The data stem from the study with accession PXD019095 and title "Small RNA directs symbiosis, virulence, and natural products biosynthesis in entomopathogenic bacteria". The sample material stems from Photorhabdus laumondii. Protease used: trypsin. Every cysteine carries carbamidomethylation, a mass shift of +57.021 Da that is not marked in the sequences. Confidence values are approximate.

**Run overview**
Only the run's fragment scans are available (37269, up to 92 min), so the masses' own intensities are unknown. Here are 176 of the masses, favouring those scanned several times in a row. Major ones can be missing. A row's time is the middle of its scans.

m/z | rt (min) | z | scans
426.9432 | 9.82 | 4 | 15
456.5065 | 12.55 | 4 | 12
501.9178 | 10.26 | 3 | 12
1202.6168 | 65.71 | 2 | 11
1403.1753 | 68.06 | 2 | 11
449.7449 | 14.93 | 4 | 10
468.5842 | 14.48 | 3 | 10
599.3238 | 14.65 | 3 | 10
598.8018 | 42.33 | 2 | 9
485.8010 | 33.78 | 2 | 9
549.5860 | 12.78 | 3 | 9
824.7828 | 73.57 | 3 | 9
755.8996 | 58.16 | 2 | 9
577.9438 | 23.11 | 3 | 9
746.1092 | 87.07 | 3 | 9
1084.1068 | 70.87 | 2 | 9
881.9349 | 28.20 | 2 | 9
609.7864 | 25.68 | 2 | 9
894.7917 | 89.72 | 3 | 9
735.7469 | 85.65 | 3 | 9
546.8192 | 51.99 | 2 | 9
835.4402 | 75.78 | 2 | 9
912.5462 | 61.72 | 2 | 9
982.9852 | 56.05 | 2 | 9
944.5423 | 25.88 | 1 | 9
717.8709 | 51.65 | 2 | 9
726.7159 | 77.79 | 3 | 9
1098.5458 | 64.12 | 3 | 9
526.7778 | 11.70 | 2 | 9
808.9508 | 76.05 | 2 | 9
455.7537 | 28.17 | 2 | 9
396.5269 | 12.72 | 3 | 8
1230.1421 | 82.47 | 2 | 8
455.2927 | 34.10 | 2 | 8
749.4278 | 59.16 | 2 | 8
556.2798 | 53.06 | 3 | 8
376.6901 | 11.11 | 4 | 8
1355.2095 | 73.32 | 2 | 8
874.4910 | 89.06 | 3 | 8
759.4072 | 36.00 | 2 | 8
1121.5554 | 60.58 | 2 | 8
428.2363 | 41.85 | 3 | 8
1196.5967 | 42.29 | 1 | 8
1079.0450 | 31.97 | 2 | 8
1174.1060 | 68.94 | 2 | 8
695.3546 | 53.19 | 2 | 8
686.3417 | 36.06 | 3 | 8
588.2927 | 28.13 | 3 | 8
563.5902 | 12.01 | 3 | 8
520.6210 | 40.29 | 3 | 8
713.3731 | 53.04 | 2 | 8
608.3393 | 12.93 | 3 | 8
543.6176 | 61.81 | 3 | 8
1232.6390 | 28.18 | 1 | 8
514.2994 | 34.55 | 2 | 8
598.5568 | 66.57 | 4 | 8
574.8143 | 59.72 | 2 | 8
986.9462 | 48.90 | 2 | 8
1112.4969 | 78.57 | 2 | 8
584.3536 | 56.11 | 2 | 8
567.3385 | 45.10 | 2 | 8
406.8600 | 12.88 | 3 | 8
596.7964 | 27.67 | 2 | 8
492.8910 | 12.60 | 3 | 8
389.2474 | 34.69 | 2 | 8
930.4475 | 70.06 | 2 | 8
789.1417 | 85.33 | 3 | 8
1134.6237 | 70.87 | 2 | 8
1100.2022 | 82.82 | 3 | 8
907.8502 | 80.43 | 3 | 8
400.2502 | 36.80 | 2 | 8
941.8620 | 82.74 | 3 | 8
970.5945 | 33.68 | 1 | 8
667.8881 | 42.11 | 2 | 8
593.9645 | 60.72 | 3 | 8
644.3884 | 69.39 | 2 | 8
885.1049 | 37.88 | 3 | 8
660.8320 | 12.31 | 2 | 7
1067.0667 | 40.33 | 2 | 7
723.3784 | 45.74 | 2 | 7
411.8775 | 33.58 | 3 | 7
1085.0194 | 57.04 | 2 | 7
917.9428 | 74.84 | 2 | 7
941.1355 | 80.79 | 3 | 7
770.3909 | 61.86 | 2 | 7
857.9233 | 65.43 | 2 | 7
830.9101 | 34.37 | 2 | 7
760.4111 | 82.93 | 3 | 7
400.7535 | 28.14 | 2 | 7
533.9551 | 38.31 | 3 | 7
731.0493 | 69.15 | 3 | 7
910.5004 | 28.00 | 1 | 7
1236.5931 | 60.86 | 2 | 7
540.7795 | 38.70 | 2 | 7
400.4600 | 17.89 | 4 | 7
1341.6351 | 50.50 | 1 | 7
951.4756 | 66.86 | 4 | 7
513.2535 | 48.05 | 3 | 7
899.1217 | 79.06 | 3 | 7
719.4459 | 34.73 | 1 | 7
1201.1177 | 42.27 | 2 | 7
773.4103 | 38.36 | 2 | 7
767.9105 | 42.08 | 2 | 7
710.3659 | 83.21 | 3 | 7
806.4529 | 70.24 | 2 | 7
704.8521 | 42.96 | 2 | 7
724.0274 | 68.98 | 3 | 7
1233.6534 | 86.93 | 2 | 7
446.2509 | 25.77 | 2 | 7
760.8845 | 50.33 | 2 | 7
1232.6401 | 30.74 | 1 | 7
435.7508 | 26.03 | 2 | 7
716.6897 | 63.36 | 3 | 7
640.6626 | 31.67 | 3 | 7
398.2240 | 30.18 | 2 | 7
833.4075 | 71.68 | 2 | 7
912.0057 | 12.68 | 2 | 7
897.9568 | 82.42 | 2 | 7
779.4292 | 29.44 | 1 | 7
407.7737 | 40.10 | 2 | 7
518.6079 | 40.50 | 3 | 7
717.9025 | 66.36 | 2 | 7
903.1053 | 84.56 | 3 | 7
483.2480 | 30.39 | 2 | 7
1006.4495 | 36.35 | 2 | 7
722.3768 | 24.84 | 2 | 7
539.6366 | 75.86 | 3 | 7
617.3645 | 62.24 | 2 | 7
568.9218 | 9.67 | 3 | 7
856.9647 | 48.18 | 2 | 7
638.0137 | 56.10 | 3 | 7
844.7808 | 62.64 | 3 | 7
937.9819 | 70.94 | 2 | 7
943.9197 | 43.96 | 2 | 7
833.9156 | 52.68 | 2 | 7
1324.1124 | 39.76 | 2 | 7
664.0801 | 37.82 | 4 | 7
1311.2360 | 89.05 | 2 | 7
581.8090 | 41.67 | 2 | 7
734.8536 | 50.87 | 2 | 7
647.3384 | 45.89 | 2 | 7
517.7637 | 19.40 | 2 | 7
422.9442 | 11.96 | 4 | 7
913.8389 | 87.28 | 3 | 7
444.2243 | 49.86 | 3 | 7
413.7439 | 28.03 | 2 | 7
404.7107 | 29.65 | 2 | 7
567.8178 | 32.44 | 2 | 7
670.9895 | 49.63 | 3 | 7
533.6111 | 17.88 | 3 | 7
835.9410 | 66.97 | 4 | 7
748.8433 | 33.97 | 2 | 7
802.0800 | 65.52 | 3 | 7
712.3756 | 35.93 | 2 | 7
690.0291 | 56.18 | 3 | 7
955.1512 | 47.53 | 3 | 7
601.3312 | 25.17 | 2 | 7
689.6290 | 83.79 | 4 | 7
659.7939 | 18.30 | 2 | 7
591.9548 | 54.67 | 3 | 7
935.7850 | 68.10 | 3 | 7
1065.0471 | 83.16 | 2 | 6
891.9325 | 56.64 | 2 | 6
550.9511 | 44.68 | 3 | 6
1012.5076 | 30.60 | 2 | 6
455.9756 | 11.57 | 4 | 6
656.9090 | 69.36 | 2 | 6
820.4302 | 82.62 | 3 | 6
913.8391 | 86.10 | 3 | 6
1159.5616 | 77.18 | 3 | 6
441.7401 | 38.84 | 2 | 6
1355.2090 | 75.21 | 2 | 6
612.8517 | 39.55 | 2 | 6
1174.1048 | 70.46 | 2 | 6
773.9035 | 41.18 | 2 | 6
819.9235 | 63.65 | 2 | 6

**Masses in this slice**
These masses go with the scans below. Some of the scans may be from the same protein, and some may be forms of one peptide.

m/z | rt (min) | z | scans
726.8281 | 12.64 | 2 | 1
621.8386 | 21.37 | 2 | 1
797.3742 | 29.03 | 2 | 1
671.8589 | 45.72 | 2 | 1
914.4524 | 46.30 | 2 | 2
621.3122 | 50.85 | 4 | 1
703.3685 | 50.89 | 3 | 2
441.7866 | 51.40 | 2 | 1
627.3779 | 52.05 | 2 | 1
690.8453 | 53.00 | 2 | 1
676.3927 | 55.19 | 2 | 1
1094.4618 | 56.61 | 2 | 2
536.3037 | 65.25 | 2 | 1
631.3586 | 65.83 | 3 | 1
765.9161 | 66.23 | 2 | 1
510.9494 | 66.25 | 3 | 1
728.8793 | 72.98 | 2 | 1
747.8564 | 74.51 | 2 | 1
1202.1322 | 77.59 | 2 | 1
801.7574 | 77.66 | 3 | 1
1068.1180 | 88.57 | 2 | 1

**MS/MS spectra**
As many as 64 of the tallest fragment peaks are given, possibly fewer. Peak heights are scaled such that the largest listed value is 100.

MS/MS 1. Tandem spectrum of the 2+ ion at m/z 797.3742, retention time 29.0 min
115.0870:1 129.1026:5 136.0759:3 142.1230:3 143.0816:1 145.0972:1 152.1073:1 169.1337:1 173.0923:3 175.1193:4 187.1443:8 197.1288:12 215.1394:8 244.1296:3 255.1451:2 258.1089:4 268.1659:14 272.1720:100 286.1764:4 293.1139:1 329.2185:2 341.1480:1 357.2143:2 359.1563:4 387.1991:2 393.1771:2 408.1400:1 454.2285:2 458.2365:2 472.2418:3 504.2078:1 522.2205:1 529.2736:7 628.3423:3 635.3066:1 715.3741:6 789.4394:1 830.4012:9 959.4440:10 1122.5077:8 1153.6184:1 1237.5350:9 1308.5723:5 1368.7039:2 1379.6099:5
Ranking: {"LTAADYEDSVAADPR": "99%"}
Peak labels: 272.1720 y2, 268.1659 b3-H2O, 197.1288 b2-H2O, 959.4440 y9, 830.4012 y8, 1237.5350 y11, 187.1443 a2, 215.1394 b2, 1122.5077 y10, 529.2736 y5, 715.3741 y7, 1308.5723 y12, 1379.6099 y13, 258.1089 int. AAD, 286.1764 b3, 175.1193 y1, 359.1563 int. TAAD, 472.2418 b5, 136.0759 immonium Y, 173.0923 int. TA, 244.1296 int. TAA, 628.3423 y6, 357.2143 b4, 454.2285 b5-H2O, 329.2185 a4, 255.1451 y2-NH3, 387.1991 y3, 458.2365 y4, 143.0816 int. AA, 408.1400 int. DYE, 293.1139 int. YE, 145.0972 int. TA-CO, 115.0870 int. AA-CO, 635.3066 b6

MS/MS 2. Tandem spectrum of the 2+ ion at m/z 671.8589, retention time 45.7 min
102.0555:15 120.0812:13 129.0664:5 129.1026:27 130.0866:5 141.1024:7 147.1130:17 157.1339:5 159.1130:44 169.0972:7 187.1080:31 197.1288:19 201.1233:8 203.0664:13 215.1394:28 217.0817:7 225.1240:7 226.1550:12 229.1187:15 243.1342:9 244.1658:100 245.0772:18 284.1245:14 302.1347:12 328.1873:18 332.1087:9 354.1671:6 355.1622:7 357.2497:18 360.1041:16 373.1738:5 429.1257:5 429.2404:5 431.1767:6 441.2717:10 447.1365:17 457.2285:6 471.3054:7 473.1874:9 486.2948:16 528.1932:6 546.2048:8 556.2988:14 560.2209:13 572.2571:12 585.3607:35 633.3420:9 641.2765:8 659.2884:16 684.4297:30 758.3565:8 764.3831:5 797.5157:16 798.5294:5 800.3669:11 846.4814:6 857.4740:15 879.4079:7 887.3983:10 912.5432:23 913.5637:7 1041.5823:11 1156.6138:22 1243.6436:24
Ranking: {"VSDEDLVVEIPK": "99%"}
Peak labels: 244.1658 y2, 159.1130 a2, 585.3607 y5, 187.1080 b2, 684.4297 y6, 215.1394 int. EI-CO, 129.1026 y1-H2O, 1243.6436 y11, 912.5432 y8, 1156.6138 y10, 328.1873 int. DLV, 245.0772 int. DE, 357.2497 y3, 147.1130 y1, 447.1365 int. SDED, 486.2948 y4, 797.5157 y7, 360.1041 int. DED, 659.2884 b6, 102.0555 immonium E, 229.1187 int. DL, 284.1245 b3-H2O, 203.0664 int. SD, 226.1550 y2-H2O, 302.1347 b3, 1041.5823 y9, 441.2717 int. LVVE, 473.1874 int. DEDL, 332.1087 int. SDE, 243.1342 int. EI, 546.2048 b5, 201.1233 int. DL-CO, 641.2765 b6-H2O, 758.3565 b7, 225.1240 int. EI-H2O, 169.0972 b2-H2O, 217.0817 int. DE-CO, 457.2285 int. EDLV, 431.1767 b4, 528.1932 b5-H2O, 798.5294 y7 isotope, 130.0866 y1-NH3

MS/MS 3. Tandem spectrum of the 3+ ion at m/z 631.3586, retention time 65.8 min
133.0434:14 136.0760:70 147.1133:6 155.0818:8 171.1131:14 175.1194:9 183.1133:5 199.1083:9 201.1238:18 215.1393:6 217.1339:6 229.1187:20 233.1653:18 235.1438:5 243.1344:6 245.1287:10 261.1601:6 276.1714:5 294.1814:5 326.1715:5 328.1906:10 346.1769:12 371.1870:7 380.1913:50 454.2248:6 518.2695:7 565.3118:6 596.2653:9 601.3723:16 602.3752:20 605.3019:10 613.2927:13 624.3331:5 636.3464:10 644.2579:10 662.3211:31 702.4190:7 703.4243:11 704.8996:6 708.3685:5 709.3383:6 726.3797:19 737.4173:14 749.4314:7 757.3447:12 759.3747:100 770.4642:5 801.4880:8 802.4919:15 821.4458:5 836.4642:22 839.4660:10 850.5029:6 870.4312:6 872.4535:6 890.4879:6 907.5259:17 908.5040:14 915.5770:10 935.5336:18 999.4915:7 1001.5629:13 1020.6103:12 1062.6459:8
Ranking: {"LGLPEVQLGLLPGSGGTQR": "99%"}
Peak labels: 759.3747 y8, 380.1913 y8^2+, 662.3211 y7, 907.5259 b9, 171.1131 b2, 737.4173 b7, 1020.6103 b10, 605.3019 y6, 175.1194 y1, 518.2695 y5, 371.1870 y8-H2O^2+, 850.5029 b8, 872.4535 y9, 454.2248 int. PEVQ, 326.1715 int. PEV, 624.3331 int. PEVQLG

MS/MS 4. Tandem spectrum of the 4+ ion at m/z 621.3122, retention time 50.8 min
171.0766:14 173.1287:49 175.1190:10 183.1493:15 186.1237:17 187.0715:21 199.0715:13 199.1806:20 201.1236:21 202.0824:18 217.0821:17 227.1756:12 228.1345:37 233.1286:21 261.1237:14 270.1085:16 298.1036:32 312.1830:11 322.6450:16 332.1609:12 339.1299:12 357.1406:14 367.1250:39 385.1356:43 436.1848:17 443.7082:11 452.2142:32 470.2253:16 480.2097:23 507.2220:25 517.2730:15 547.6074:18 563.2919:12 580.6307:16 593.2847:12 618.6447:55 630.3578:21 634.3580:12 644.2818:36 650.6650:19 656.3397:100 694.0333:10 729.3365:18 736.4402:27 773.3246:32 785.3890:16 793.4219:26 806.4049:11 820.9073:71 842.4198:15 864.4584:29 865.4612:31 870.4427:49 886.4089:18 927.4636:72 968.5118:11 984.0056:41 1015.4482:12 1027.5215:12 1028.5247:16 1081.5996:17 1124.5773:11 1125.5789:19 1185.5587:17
Ranking: {"EGESILNVALRN[Deamidated]GIEIEHACEK": "95%"}
Peak labels: 656.3397 y17^3+, 927.4636 y16^2+, 820.9073 y14^2+, 618.6447 y16^3+, 173.1287 int. SI-CO, 870.4427 y15^2+, 385.1356 b4-H2O, 984.0056 y17^2+, 228.1345 int. LN, 644.2818 y5, 298.1036 b3-H2O, 773.3246 y6, 507.2220 y4, 187.0715 b2, 201.1236 int. SI, 199.1806 int. IL-CO, 886.4089 y7, 547.6074 y14^3+, 436.1848 y3, 217.0821 int. ES, 1185.5587 y10, 785.3890 y13^2+, 580.6307 y15^3+, 322.6450 y5^2+, 842.4198 b8, 199.0715 int. ES-H2O, 593.2847 y10^2+, 1015.4482 y8, 227.1756 int. IL, 443.7082 y7^2+, 694.0333 y18^3+

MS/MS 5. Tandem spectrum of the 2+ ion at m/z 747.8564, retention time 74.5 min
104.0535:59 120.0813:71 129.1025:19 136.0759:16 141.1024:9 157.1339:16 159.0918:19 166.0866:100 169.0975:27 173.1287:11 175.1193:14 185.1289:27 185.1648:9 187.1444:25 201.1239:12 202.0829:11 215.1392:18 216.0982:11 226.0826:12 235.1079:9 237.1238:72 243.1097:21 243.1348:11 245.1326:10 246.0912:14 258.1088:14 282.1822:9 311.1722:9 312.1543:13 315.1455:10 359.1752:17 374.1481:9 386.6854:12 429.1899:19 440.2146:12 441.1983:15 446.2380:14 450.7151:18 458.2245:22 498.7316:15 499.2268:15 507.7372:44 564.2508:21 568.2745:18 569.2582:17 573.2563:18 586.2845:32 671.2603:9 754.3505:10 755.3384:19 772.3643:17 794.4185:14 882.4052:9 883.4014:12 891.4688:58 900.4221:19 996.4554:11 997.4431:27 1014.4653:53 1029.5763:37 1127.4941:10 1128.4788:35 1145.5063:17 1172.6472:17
Ranking: unassigned

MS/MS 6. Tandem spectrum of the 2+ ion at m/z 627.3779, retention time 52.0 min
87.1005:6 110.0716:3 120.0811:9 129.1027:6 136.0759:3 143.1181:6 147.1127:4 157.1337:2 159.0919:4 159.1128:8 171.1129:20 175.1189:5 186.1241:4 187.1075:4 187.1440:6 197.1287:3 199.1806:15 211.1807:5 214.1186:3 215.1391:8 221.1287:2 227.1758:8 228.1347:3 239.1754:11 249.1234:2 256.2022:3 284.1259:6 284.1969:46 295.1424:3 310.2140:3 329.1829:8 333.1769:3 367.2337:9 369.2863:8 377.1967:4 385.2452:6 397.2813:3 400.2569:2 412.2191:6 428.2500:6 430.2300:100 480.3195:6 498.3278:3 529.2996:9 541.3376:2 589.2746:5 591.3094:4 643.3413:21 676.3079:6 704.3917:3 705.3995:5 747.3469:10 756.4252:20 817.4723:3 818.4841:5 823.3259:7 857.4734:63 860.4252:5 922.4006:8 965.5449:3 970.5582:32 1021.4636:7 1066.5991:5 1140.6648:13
Ranking: {"IGIITINVPGEK": "99%"}
Peak labels: 430.2300 y4, 857.4734 y8, 284.1969 b3, 970.5582 y9, 643.3413 y6, 756.4252 y7, 171.1129 b2, 199.1806 int. II-CO, 1140.6648 y11, 529.2996 y5, 329.1829 int. TIN, 227.1758 int. II, 369.2863 a4, 215.1391 int. IT, 129.1027 y1-H2O, 385.2452 int. GIIT, 284.1259 int. PGE, 143.1181 a2, 480.3195 b5-H2O, 428.2500 int. TINV, 187.1440 int. IT-CO, 412.2191 y4-H2O, 186.1241 int. NV-CO, 147.1127 y1, 397.2813 b4, 256.2022 a3, 197.1287 int. VP, 498.3278 b5, 214.1186 int. NV, 333.1769 y3, 228.1347 int. IN

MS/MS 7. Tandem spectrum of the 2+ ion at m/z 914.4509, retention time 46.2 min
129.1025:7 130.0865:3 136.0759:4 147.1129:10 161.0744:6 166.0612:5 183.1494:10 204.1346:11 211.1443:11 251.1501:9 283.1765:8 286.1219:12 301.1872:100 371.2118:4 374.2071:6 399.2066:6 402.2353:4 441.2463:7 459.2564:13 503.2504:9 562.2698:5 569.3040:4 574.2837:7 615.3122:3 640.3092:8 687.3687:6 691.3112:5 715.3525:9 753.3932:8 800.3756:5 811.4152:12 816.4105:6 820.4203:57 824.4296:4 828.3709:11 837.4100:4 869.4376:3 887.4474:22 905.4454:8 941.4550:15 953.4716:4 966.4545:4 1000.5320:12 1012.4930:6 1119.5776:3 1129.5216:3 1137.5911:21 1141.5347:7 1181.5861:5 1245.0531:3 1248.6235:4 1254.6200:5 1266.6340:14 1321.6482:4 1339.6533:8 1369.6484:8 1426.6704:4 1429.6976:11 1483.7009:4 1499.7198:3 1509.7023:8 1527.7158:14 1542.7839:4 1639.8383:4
Ranking: no peptide assigned

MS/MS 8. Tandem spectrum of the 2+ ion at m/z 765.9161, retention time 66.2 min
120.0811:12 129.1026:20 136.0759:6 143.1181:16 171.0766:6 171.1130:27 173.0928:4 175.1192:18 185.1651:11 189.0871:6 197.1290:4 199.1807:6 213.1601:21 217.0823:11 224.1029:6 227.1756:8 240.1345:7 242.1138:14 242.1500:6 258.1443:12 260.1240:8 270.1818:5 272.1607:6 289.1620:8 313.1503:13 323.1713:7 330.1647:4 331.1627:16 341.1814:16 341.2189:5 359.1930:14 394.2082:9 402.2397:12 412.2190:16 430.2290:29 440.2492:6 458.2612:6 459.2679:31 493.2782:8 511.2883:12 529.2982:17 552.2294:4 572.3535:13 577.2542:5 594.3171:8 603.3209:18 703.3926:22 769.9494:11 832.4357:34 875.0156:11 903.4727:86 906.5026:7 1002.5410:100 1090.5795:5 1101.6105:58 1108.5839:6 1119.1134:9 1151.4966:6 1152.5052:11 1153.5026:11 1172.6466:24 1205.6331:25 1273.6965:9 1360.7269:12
Ranking: {"VASTAVVAEMLGLNR": "90%"}
Peak labels: 1002.5410 y9, 903.4727 y8, 1101.6105 y10, 832.4357 y7, 459.2679 y4, 430.2290 b5, 171.1130 b2, 1172.6466 y11, 703.3926 y6, 175.1192 y1, 529.2982 b6, 412.2190 b5-H2O, 143.1181 a2, 341.1814 b4-H2O, 331.1627 int. ASTA, 359.1930 b4, 242.1138 int. AST-H2O, 572.3535 y5, 511.2883 b6-H2O, 258.1443 b3, 1360.7269 y13, 402.2397 a5, 1273.6965 y12, 260.1240 int. AST, 289.1620 y2, 240.1345 b3-H2O, 171.0766 int. ST-H2O, 189.0871 int. ST, 272.1607 int. TAV, 341.2189 int. AVVA, 270.1818 int. AVV, 173.0928 int. TA

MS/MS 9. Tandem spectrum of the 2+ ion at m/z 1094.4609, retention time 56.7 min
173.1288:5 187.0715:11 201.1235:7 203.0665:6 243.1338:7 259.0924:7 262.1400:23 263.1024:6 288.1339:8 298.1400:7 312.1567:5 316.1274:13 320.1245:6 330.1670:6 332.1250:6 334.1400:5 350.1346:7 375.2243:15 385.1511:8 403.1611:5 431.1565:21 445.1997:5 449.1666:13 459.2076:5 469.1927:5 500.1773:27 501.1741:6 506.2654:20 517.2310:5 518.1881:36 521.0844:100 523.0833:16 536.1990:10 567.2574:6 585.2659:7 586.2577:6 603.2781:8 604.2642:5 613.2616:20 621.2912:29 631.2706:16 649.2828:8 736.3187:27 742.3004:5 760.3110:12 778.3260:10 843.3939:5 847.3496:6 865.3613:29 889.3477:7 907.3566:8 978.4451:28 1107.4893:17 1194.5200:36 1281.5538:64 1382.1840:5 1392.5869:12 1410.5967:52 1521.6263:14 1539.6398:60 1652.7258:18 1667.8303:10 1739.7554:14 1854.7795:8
Ranking: {"EGFDSLEESSELEDDMLDK": "99%"}
Peak labels: 1281.5538 y11, 1539.6398 y13, 1410.5967 y12, 1194.5200 y10, 518.1881 b5-H2O, 865.3613 y7, 621.2912 y5, 978.4451 y8, 736.3187 y6, 262.1400 y2, 431.1565 b4-H2O, 506.2654 y4, 1652.7258 y14, 1107.4893 y9, 631.2706 b6-H2O, 375.2243 y3, 1739.7554 y15, 1521.6263 y13-H2O, 316.1274 b3-H2O, 449.1666 b4, 760.3110 b7-H2O, 1392.5869 y12-H2O, 187.0715 b2, 536.1990 b5, 778.3260 b7, 649.2828 b6, 1854.7795 y16, 603.2781 y5-H2O, 201.1235 int. SL, 243.1338 int. LE, 350.1346 int. FDS, 259.0924 int. EE, 203.0665 int. DS, 320.1245 int. GFD, 332.1250 int. FDS-H2O, 847.3496 y7-H2O, 263.1024 int. FD, 330.1670 int. SLE, 334.1400 b3, 173.1288 int. SL-CO, 445.1997 int. DSLE, 604.2642 y5-NH3, 312.1567 int. SLE-H2O, 459.2076 int. SLEE

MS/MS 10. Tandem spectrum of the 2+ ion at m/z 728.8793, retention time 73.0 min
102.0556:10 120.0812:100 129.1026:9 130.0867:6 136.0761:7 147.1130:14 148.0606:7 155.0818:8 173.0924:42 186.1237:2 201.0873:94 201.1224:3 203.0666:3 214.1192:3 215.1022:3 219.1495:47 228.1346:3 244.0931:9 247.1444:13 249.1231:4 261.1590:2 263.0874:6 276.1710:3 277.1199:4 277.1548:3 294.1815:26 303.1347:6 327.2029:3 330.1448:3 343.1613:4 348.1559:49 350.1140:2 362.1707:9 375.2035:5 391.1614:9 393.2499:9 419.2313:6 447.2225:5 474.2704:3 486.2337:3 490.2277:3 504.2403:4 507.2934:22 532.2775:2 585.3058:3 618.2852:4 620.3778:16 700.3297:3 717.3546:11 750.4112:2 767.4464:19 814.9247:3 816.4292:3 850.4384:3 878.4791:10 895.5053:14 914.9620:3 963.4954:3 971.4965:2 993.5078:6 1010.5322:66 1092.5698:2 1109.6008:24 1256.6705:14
Ranking: {"AEFVDQFLNVFK": "99%"}
Peak labels: 120.0812 immonium F, 201.0873 b2, 1010.5322 y8, 348.1559 b3, 219.1495 int. FV-CO, 173.0924 a2, 294.1815 y2, 1109.6008 y9, 507.2934 y4, 767.4464 y6, 620.3778 y5, 147.1130 y1, 1256.6705 y10, 895.5053 y7, 247.1444 int. FV, 102.0556 immonium E, 878.4791 y7-NH3, 393.2499 y3, 129.1026 y1-H2O, 391.1614 int. DQF, 244.0931 int. DQ, 362.1707 int. FVD, 993.5078 y8-NH3, 130.0867 y1-NH3, 419.2313 a4, 447.2225 b4, 375.2035 int. FLN, 343.1613 int. VDQ, 249.1231 int. EF-CO, 277.1199 int. EF, 504.2403 int. DQFL, 214.1192 int. NV, 490.2277 int. FVDQ, 474.2704 int. FLNV, 228.1346 int. LN, 327.2029 int. LNV, 277.1548 y2-NH3, 330.1448 b3-H2O, 276.1710 y2-H2O, 215.1022 int. VD, 1092.5698 y9-NH3, 186.1237 int. NV-CO, 261.1590 int. FL

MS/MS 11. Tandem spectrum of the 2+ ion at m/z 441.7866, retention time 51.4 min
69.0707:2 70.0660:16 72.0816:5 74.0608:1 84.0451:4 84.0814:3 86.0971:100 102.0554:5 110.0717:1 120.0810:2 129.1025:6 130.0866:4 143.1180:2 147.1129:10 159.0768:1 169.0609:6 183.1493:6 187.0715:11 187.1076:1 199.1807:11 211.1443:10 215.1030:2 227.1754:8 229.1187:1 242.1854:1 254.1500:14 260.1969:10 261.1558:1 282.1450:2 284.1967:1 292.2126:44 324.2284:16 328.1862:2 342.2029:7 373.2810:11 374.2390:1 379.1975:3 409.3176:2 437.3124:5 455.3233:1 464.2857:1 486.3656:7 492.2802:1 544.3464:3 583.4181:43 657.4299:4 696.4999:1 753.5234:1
Ranking: {"EGIPLLLK": "99%"}
Peak labels: 86.0971 immonium L/I, 292.2126 y5^2+, 583.4181 y5, 70.0660 immonium P, 324.2284 int. IPL, 187.0715 b2, 373.2810 y3, 199.1807 int. LL-CO, 147.1129 y1, 211.1443 int. IP, 260.1969 y2, 227.1754 int. LL, 486.3656 y4, 183.1493 int. IP-CO, 169.0609 b2-H2O, 129.1025 y1-H2O, 437.3124 int. IPLL, 102.0554 a1, 84.0451 immonium E-H2O, 130.0866 y1-NH3, 84.0814 immonium K-NH3, 379.1975 b4-H2O, 282.1450 b3-H2O, 696.4999 y6, 753.5234 y7, 242.1854 y2-H2O, 492.2802 b5-H2O, 159.0768 a2

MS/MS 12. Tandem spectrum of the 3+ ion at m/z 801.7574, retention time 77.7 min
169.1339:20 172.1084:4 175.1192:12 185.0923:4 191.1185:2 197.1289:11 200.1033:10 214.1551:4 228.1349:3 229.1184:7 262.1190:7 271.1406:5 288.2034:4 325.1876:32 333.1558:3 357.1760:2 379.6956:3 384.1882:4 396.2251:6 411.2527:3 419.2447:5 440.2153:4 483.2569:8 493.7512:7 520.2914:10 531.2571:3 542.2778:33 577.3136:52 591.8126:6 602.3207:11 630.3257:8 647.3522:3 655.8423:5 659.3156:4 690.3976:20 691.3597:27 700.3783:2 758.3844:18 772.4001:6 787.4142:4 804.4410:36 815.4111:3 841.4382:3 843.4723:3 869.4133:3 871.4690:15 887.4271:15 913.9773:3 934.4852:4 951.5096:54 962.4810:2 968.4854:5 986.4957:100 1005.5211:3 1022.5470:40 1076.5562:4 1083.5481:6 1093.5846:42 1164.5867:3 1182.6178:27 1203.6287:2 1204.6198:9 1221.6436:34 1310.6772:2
Ranking: {"VPGTQFQLDPVQAAFNIGTMIR": "95%"}
Peak labels: 986.4957 b9, 951.5096 y8, 577.3136 y5, 1093.5846 y10, 1022.5470 y9, 804.4410 y7, 1221.6436 y11, 325.1876 int. PVQ, 1182.6178 b11, 169.1339 a2, 690.3976 y6, 758.3844 b7, 871.4690 b8, 175.1192 y1, 602.3207 y11-H2O^2+, 197.1289 b2, 520.2914 y4, 200.1033 int. QA, 1204.6198 y11-NH3, 483.2569 b5, 630.3257 b6, 229.1184 int. LD, 262.1190 int. FN, 396.2251 int. PVQA, 1083.5481 b10, 271.1406 int. QAA, 419.2447 y3, 968.4854 b9-H2O, 934.4852 y8-NH3, 172.1084 int. QA-CO, 384.1882 int. PGTQ, 288.2034 y2, 659.3156 int. PGTQFQ, 787.4142 y7-NH3, 1076.5562 y10-NH3, 440.2153 int. DPVQ, 228.1349 int. VQ, 1005.5211 y9-NH3, 531.2571 int. PGTQF, 333.1558 int. AFN, 843.4723 a8, 700.3783 y13-H2O^2+, 1310.6772 b12, 357.1760 int. QLD, 1203.6287 y11-H2O

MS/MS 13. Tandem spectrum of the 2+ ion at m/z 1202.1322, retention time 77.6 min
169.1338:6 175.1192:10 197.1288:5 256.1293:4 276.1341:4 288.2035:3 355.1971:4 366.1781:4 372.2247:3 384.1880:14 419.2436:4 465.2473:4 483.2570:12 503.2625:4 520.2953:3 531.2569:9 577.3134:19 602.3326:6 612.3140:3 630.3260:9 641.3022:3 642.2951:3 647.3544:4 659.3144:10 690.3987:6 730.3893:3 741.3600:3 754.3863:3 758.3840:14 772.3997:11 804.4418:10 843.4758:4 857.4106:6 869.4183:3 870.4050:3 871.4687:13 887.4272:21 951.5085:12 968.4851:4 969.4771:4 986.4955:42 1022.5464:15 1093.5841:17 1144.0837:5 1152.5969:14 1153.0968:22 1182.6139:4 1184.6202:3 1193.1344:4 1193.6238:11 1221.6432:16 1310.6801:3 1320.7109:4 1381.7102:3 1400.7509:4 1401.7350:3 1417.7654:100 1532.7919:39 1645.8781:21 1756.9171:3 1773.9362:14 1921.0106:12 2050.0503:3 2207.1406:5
Same neutral mass as scan 12, in a different charge state and at about the same time. Shared peaks include that scan's y4, y5, y6, y7, y8, y9, y10 and y11.
Ranking: {"VPGTQFQLDPVQAAFNIGTMIR": "99%"}
Peak labels: 1417.7654 y13, 986.4955 b9, 1532.7919 y14, 1153.0968 y21^2+ isotope, 1645.8781 y15, 577.3134 y5, 1093.5841 y10, 1221.6432 y11, 1022.5464 y9, 1152.5969 y21^2+, 758.3840 b7, 384.1880 int. PGTQ, 1773.9362 y16, 871.4687 b8, 483.2570 b5, 1921.0106 y17, 951.5085 y8, 1193.6238 prec-NH3^2+, 804.4418 y7, 175.1192 y1, 659.3144 int. PGTQFQ, 630.3260 b6, 531.2569 int. PGTQF, 169.1338 a2, 690.3987 y6, 602.3326 a6, 197.1288 b2, 2207.1406 y20, 1144.0837 y21-NH3^2+, 843.4758 a8, 969.4771 b9-NH3, 1193.1344 prec-H2O^2+, 419.2436 y3, 968.4851 b9-H2O, 256.1293 int. PGT, 465.2473 b5-H2O, 1320.7109 y12, 1182.6139 b11, 276.1341 int. QF, 503.2625 y4-NH3, 355.1971 b4, 1756.9171 y16-NH3, 1381.7102 b13, 520.2953 y4, 1310.6801 b12, 288.2035 y2, 741.3600 b7-NH3, 730.3893 a7, 612.3140 b6-H2O

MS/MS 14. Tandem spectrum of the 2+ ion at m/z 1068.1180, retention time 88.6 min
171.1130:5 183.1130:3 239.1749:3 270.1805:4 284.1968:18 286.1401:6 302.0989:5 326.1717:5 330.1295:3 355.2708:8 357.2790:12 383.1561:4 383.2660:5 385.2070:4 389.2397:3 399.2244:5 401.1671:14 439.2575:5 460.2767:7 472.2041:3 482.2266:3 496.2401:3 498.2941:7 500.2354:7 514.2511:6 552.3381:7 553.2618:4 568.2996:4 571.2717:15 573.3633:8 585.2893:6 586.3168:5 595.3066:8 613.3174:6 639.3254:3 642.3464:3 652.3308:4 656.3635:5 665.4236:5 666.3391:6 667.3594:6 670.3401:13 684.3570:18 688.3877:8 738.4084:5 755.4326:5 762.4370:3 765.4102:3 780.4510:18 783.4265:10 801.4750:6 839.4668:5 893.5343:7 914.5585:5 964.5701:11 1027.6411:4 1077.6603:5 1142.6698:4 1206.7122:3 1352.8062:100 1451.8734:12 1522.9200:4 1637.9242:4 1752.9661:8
Ranking: {"LGLVDDAVPLDILLDIAIEK": "99%"}
Peak labels: 1352.8062 y12, 284.1968 b3, 684.3570 b7, 401.1671 int. VDDA, 1451.8734 y13, 783.4265 b8, 573.3633 y5, 1752.9661 y16, 688.3877 y6, 355.2708 a4, 595.3066 b6-H2O, 552.3381 int. PLDIL, 498.2941 b5, 460.2767 y4, 286.1401 int. DAV, 801.4750 y7, 613.3174 b6, 439.2575 int. PLDI, 656.3635 a7, 755.4326 a8, 171.1130 b2, 914.5585 y8, 326.1717 int. PLD, 302.0989 int. DDA, 665.4236 int. PLDILL, 383.2660 b4, 1522.9200 y14, 385.2070 int. GLVD, 270.1805 int. GLV, 1142.6698 y10, 1027.6411 y9, 1637.9242 y15, 765.4102 b8-H2O, 330.1295 int. VDD, 389.2397 y3

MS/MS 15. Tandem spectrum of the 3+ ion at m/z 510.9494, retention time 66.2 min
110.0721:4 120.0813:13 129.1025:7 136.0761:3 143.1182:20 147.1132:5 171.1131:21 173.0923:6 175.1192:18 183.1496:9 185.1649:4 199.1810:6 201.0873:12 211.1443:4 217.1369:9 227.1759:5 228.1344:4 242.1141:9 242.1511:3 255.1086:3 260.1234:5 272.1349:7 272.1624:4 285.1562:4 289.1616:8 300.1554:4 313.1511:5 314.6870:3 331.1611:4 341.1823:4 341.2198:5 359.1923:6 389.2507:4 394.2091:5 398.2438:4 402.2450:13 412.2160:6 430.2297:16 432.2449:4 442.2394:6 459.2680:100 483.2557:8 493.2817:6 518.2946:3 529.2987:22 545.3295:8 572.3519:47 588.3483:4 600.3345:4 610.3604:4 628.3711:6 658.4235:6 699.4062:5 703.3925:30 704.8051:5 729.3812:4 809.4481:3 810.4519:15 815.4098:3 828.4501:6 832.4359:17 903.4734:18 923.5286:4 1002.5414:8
The same neutral mass as scan 8, in a different charge state and at about the same time. The peaks in common include that scan's y1, y2, y4, y5, y6, y7, y8 and y9.
Ranking: {"VASTAVVAEMLGLNR": "99%"}
Peak labels: 459.2680 y4, 572.3519 y5, 703.3925 y6, 529.2987 b6, 171.1131 b2, 143.1182 a2, 903.4734 y8, 175.1192 y1, 832.4359 y7, 430.2297 b5, 402.2450 y3, 201.0873 int. AE, 242.1141 int. AST-H2O, 1002.5414 y9, 289.1616 y2, 272.1349 y2-NH3, 828.4501 b9, 173.0923 int. TA, 359.1923 b4, 412.2160 b5-H2O, 628.3711 b7, 442.2394 y4-NH3, 699.4062 b8, 260.1234 int. AST, 341.2198 int. AVVA, 331.1611 int. ASTA, 228.1344 int. LN, 398.2438 int. LGLN, 285.1562 int. GLN, 341.1823 b4-H2O, 610.3604 b7-H2O, 272.1624 int. TAV, 300.1554 int. VAE, 815.4098 y7-NH3

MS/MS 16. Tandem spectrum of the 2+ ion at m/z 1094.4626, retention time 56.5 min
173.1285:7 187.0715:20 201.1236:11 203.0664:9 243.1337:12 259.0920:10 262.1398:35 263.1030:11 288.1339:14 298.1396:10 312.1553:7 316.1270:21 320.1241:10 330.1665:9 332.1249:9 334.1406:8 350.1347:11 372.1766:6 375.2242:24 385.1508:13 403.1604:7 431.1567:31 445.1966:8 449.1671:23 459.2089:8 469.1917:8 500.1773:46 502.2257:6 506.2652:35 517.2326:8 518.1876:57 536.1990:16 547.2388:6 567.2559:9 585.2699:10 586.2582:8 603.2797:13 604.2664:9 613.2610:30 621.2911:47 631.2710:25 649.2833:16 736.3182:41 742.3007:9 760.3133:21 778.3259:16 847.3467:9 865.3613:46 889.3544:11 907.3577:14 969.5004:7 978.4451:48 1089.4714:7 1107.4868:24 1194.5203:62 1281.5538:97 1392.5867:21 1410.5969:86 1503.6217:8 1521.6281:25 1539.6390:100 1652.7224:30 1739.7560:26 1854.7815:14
The same precursor as scan 9 and at about the same time. The peaks in common include that scan's y9, y10, y11, y12, y13, y14, y15 and y16.
Ranking: {"EGFDSLEESSELEDDMLDK": "99%"}
Peak labels: 1539.6390 y13, 1281.5538 y11, 1410.5969 y12, 1194.5203 y10, 518.1876 b5-H2O, 978.4451 y8, 621.2911 y5, 865.3613 y7, 736.3182 y6, 262.1398 y2, 506.2652 y4, 431.1567 b4-H2O, 1652.7224 y14, 1739.7560 y15, 1521.6281 y13-H2O, 631.2710 b6-H2O, 375.2242 y3, 1107.4868 y9, 449.1671 b4, 760.3133 b7-H2O, 1392.5867 y12-H2O, 316.1270 b3-H2O, 187.0715 b2, 649.2833 b6, 536.1990 b5, 778.3259 b7, 1854.7815 y16, 603.2797 y5-H2O, 243.1337 int. LE, 889.3544 b8-H2O, 263.1030 int. FD, 350.1347 int. FDS, 201.1236 int. SL, 320.1241 int. GFD, 259.0920 int. EE, 330.1665 int. SLE, 604.2664 y5-NH3, 203.0664 int. DS, 332.1249 int. FDS-H2O, 847.3467 y7-H2O, 459.2089 int. SLEE, 445.1966 int. DSLE, 334.1406 b3, 173.1285 int. SL-CO, 312.1553 int. SLE-H2O, 1089.4714 y9-H2O, 372.1766 int. LEE

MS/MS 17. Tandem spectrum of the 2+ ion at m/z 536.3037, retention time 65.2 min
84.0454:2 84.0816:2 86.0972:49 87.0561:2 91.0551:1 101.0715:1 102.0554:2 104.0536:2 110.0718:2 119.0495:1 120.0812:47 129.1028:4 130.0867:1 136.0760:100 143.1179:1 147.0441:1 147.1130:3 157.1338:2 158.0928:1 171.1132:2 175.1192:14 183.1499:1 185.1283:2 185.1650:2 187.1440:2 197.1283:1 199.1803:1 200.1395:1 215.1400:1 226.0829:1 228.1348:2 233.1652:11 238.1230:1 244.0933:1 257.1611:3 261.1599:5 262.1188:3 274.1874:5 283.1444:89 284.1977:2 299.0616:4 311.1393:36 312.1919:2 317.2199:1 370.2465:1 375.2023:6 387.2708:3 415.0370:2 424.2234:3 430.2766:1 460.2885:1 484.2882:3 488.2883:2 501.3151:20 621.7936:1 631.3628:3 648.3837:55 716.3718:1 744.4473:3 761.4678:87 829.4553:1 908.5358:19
Ranking: {"YFLFNIVR": "99%"}
Peak labels: 136.0760 immonium Y, 283.1444 a2, 761.4678 y6, 648.3837 y5, 86.0972 immonium L/I, 120.0812 immonium F, 311.1393 b2, 501.3151 y4, 908.5358 y7, 175.1192 y1, 233.1652 int. FL-CO, 375.2023 int. LFN, 261.1599 int. FL, 274.1874 y2, 387.2708 y3, 631.3628 y5-NH3, 424.2234 b3, 262.1188 int. FN, 484.2882 y4-NH3, 744.4473 y6-NH3, 257.1611 y2-NH3, 228.1348 int. NI, 488.2883 int. LFNI, 87.0561 immonium N, 200.1395 int. NI-CO, 370.2465 y3-NH3, 158.0928 y1-NH3

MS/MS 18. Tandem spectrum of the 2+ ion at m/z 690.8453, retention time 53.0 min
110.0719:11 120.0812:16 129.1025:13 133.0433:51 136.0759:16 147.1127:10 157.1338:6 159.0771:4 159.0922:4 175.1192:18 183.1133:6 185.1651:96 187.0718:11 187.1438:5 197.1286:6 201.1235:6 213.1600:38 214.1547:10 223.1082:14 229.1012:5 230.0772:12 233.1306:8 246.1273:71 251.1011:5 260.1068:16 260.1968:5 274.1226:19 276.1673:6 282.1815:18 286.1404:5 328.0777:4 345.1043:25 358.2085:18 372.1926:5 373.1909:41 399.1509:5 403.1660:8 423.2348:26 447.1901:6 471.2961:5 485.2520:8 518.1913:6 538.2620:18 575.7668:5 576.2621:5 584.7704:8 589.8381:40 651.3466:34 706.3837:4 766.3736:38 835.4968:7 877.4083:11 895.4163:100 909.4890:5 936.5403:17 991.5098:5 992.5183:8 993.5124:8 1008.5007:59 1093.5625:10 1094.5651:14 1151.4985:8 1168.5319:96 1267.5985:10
Ranking: {"IVCIEDLDFTR": "99%"}
Peak labels: 895.4163 y7, 185.1651 a2, 1168.5319 y9, 246.1273 int. CI-CO, 1008.5007 y8, 133.0433 immonium C(cam), 373.1909 b3, 766.3736 y6, 213.1600 b2, 651.3466 y5, 423.2348 y3, 274.1226 int. CI, 175.1192 y1, 538.2620 y4, 260.1068 int. VC, 120.0812 immonium F, 877.4083 y7-H2O, 1267.5985 y10, 1151.4985 y9-NH3, 403.1660 int. CIE, 584.7704 y9^2+, 518.1913 int. CIED, 276.1673 y2, 576.2621 y9-NH3^2+, 575.7668 y9-H2O^2+

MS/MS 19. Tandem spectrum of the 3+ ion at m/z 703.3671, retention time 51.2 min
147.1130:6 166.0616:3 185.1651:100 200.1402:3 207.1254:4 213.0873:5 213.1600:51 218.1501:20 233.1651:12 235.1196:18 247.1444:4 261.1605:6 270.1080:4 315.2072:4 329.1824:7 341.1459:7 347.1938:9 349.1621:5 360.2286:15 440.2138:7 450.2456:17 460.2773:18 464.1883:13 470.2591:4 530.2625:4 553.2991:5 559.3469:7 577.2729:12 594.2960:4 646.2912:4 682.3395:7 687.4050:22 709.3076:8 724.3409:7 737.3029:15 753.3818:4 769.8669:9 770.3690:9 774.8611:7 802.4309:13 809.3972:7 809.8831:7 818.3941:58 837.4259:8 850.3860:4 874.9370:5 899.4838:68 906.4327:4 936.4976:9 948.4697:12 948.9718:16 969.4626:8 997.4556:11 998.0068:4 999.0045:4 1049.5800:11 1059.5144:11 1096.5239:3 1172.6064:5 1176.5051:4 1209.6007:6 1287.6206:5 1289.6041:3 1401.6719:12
Ranking: {"IVFLPHNDLCPDGAVLEAK": "99%"}
Peak labels: 185.1651 a2, 899.4838 y9, 818.3941 y15^2+, 213.1600 b2, 687.4050 y7, 218.1501 y2, 460.2773 y4, 235.1196 int. PH, 450.2456 y9^2+, 948.9718 y17^2+ isotope, 360.2286 b3, 737.3029 int. PHNDLC, 464.1883 int. PHND, 802.4309 y8, 1401.6719 y13, 948.4697 y17^2+, 233.1651 int. FL-CO, 577.2729 int. PHNDL, 1059.5144 y10, 1049.5800 b9, 770.3690 y14^2+ isotope, 347.1938 y3, 936.4976 b8, 769.8669 y14^2+, 809.8831 y15-NH3^2+, 559.3469 y5, 440.2138 int. PDGAV, 329.1824 y3-H2O, 341.1459 int. PDGA, 261.1605 int. FL, 147.1130 y1, 1209.6007 b10, 553.2991 int. PDGAVL, 874.9370 y16^2+, 1287.6206 y12, 349.1621 int. PHN, 213.0873 int. PD, 1172.6064 y11, 207.1254 int. PH-CO, 247.1444 int. VF, 530.2625 y10^2+, 270.1080 int. PDG, 998.0068 y18^2+, 200.1402 y2-H2O

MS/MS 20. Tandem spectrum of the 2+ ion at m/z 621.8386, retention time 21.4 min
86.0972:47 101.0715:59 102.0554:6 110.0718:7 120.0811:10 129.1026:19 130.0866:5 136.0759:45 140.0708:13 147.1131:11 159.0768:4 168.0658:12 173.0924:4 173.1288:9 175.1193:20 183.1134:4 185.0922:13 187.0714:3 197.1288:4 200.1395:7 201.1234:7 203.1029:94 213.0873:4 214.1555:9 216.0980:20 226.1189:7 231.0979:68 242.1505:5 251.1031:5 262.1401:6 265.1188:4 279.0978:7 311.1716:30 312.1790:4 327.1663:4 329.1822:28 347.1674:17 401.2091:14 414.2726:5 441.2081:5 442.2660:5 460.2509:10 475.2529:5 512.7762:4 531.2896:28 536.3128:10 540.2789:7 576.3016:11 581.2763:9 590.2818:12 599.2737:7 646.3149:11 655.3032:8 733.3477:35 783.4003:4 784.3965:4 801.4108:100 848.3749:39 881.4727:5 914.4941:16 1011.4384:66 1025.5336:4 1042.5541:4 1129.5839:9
Ranking: {"ISQLPQTNVDK": "99%"}
Peak labels: 801.4108 y7, 101.0715 immonium Q, 86.0972 immonium L/I, 311.1716 b3-H2O, 329.1822 b3, 129.1026 y1-H2O, 914.4941 y8, 401.2091 y7^2+, 147.1131 y1, 576.3016 y5, 1129.5839 y10, 173.1288 a2, 655.3032 int. PQTNVD, 540.2789 int. PQTNV, 201.1234 b2, 262.1401 y2, 442.2660 b4, 130.0866 y1-NH3, 475.2529 y4, 441.2081 int. PQTN, 414.2726 a4, 512.7762 y9-H2O^2+, 1042.5541 y9, 327.1663 int. PQT, 183.1134 b2-H2O, 312.1790 b3-H2O isotope, 1025.5336 y9-NH3, 783.4003 y7-H2O

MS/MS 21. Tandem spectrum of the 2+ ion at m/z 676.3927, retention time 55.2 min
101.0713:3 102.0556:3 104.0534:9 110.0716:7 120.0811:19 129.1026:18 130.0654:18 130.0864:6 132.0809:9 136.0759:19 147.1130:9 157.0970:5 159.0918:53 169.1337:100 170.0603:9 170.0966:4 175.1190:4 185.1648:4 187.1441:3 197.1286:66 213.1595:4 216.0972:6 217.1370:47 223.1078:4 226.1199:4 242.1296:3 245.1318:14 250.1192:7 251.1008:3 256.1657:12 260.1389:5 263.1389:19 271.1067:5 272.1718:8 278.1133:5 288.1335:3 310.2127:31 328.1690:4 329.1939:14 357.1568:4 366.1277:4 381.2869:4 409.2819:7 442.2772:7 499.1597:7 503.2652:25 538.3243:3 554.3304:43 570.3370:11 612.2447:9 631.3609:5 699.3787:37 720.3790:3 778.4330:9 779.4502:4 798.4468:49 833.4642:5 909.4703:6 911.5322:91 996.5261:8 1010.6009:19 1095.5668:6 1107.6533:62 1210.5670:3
Ranking: {"IMPVLVEQLGPR": "99%"}
Peak labels: 169.1337 int. PV-CO, 911.5322 y8, 197.1286 int. PV, 1107.6533 y10, 798.4468 y7, 217.1370 a2, 699.3787 y6, 310.2127 int. PVL, 1010.6009 y9, 245.1318 b2, 329.1939 y3, 570.3370 y5, 104.0534 immonium M, 272.1718 y2, 409.2819 int. PVLV, 442.2772 y4, 213.1595 int. VL, 328.1690 int. MPV, 185.1648 int. VL-CO, 175.1190 y1, 102.0556 immonium E, 101.0713 immonium Q, 538.3243 int. PVLVE

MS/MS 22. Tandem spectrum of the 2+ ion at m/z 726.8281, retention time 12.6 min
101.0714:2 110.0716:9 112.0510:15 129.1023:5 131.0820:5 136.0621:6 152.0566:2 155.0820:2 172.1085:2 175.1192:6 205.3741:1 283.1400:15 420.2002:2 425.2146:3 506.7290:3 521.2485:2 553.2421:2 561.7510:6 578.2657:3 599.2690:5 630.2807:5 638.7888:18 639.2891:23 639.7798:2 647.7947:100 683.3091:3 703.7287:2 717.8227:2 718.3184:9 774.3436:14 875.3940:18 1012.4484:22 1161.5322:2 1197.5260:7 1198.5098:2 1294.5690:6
Ranking: unassigned

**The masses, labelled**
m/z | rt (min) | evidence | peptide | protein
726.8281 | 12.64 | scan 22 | unassigned | -
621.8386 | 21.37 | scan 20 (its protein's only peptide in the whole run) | ISQLPQTNVDK | dauA (rests on one peptide)
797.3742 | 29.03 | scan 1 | LTAADYEDSVAADPR | 2-methylcitrate dehydratase (A0A6L9JKL9)
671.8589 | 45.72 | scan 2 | VSDEDLVVEIPK | fdx
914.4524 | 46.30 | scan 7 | unassigned | -
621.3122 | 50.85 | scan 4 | EGESILNVALRN[Deamidated]GIEIEHACEK | fdx
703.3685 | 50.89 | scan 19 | IVFLPHNDLCPDGAVLEAK | fdx
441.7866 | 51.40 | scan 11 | EGIPLLLK | 2-methylcitrate dehydratase (A0A6L9JKL9)
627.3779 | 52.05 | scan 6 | IGIITINVPGEK | fadJ
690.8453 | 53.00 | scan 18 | IVCIEDLDFTR | 2-methylcitrate dehydratase (A0A6L9JKL9)
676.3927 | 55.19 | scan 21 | IMPVLVEQLGPR | fadJ
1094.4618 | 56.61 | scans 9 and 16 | EGFDSLEESSELEDDMLDK | fdx
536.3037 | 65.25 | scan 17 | YFLFNIVR | fadJ
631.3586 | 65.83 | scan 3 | LGLPEVQLGLLPGSGGTQR | fadJ
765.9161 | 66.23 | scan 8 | VASTAVVAEMLGLNR | 2-methylcitrate dehydratase (A0A6L9JKL9)
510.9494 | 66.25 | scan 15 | VASTAVVAEMLGLNR | 2-methylcitrate dehydratase (A0A6L9JKL9)
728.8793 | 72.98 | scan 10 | AEFVDQFLNVFK | fadJ
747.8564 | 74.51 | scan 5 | unassigned | -
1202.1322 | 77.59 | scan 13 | VPGTQFQLDPVQAAFNIGTMIR | 2-methylcitrate dehydratase (A0A6L9JKL9)
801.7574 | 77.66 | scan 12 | VPGTQFQLDPVQAAFNIGTMIR | 2-methylcitrate dehydratase (A0A6L9JKL9)
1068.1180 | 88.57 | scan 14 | LGLVDDAVPLDILLDIAIEK | fadJ

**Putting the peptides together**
- Scans 1, 8, 11, 12, 13, 15 and 18: 5 peptides of 2-methylcitrate dehydratase (GPY51_04925, A0A6L9JKL9). These scans cover residues 76-97, 177-191, 361-375, 383-393 and 434-441 of its 483 residues.
- Scans 2, 4, 9, 16 and 19: 4 peptides of 2Fe-2S ferredoxin (fdx, A0A6L9JWR3). These scans cover residues 4-44, 57-75 and 91-102 of its 111 residues.
- Scans 3, 6, 10, 14, 17 and 21: 6 peptides of Fatty acid oxidation complex subunit alpha (fadJ, Q7N288). These scans cover residues 31-42, 48-59, 151-169, 197-216, 241-248 and 562-573 of its 727 residues.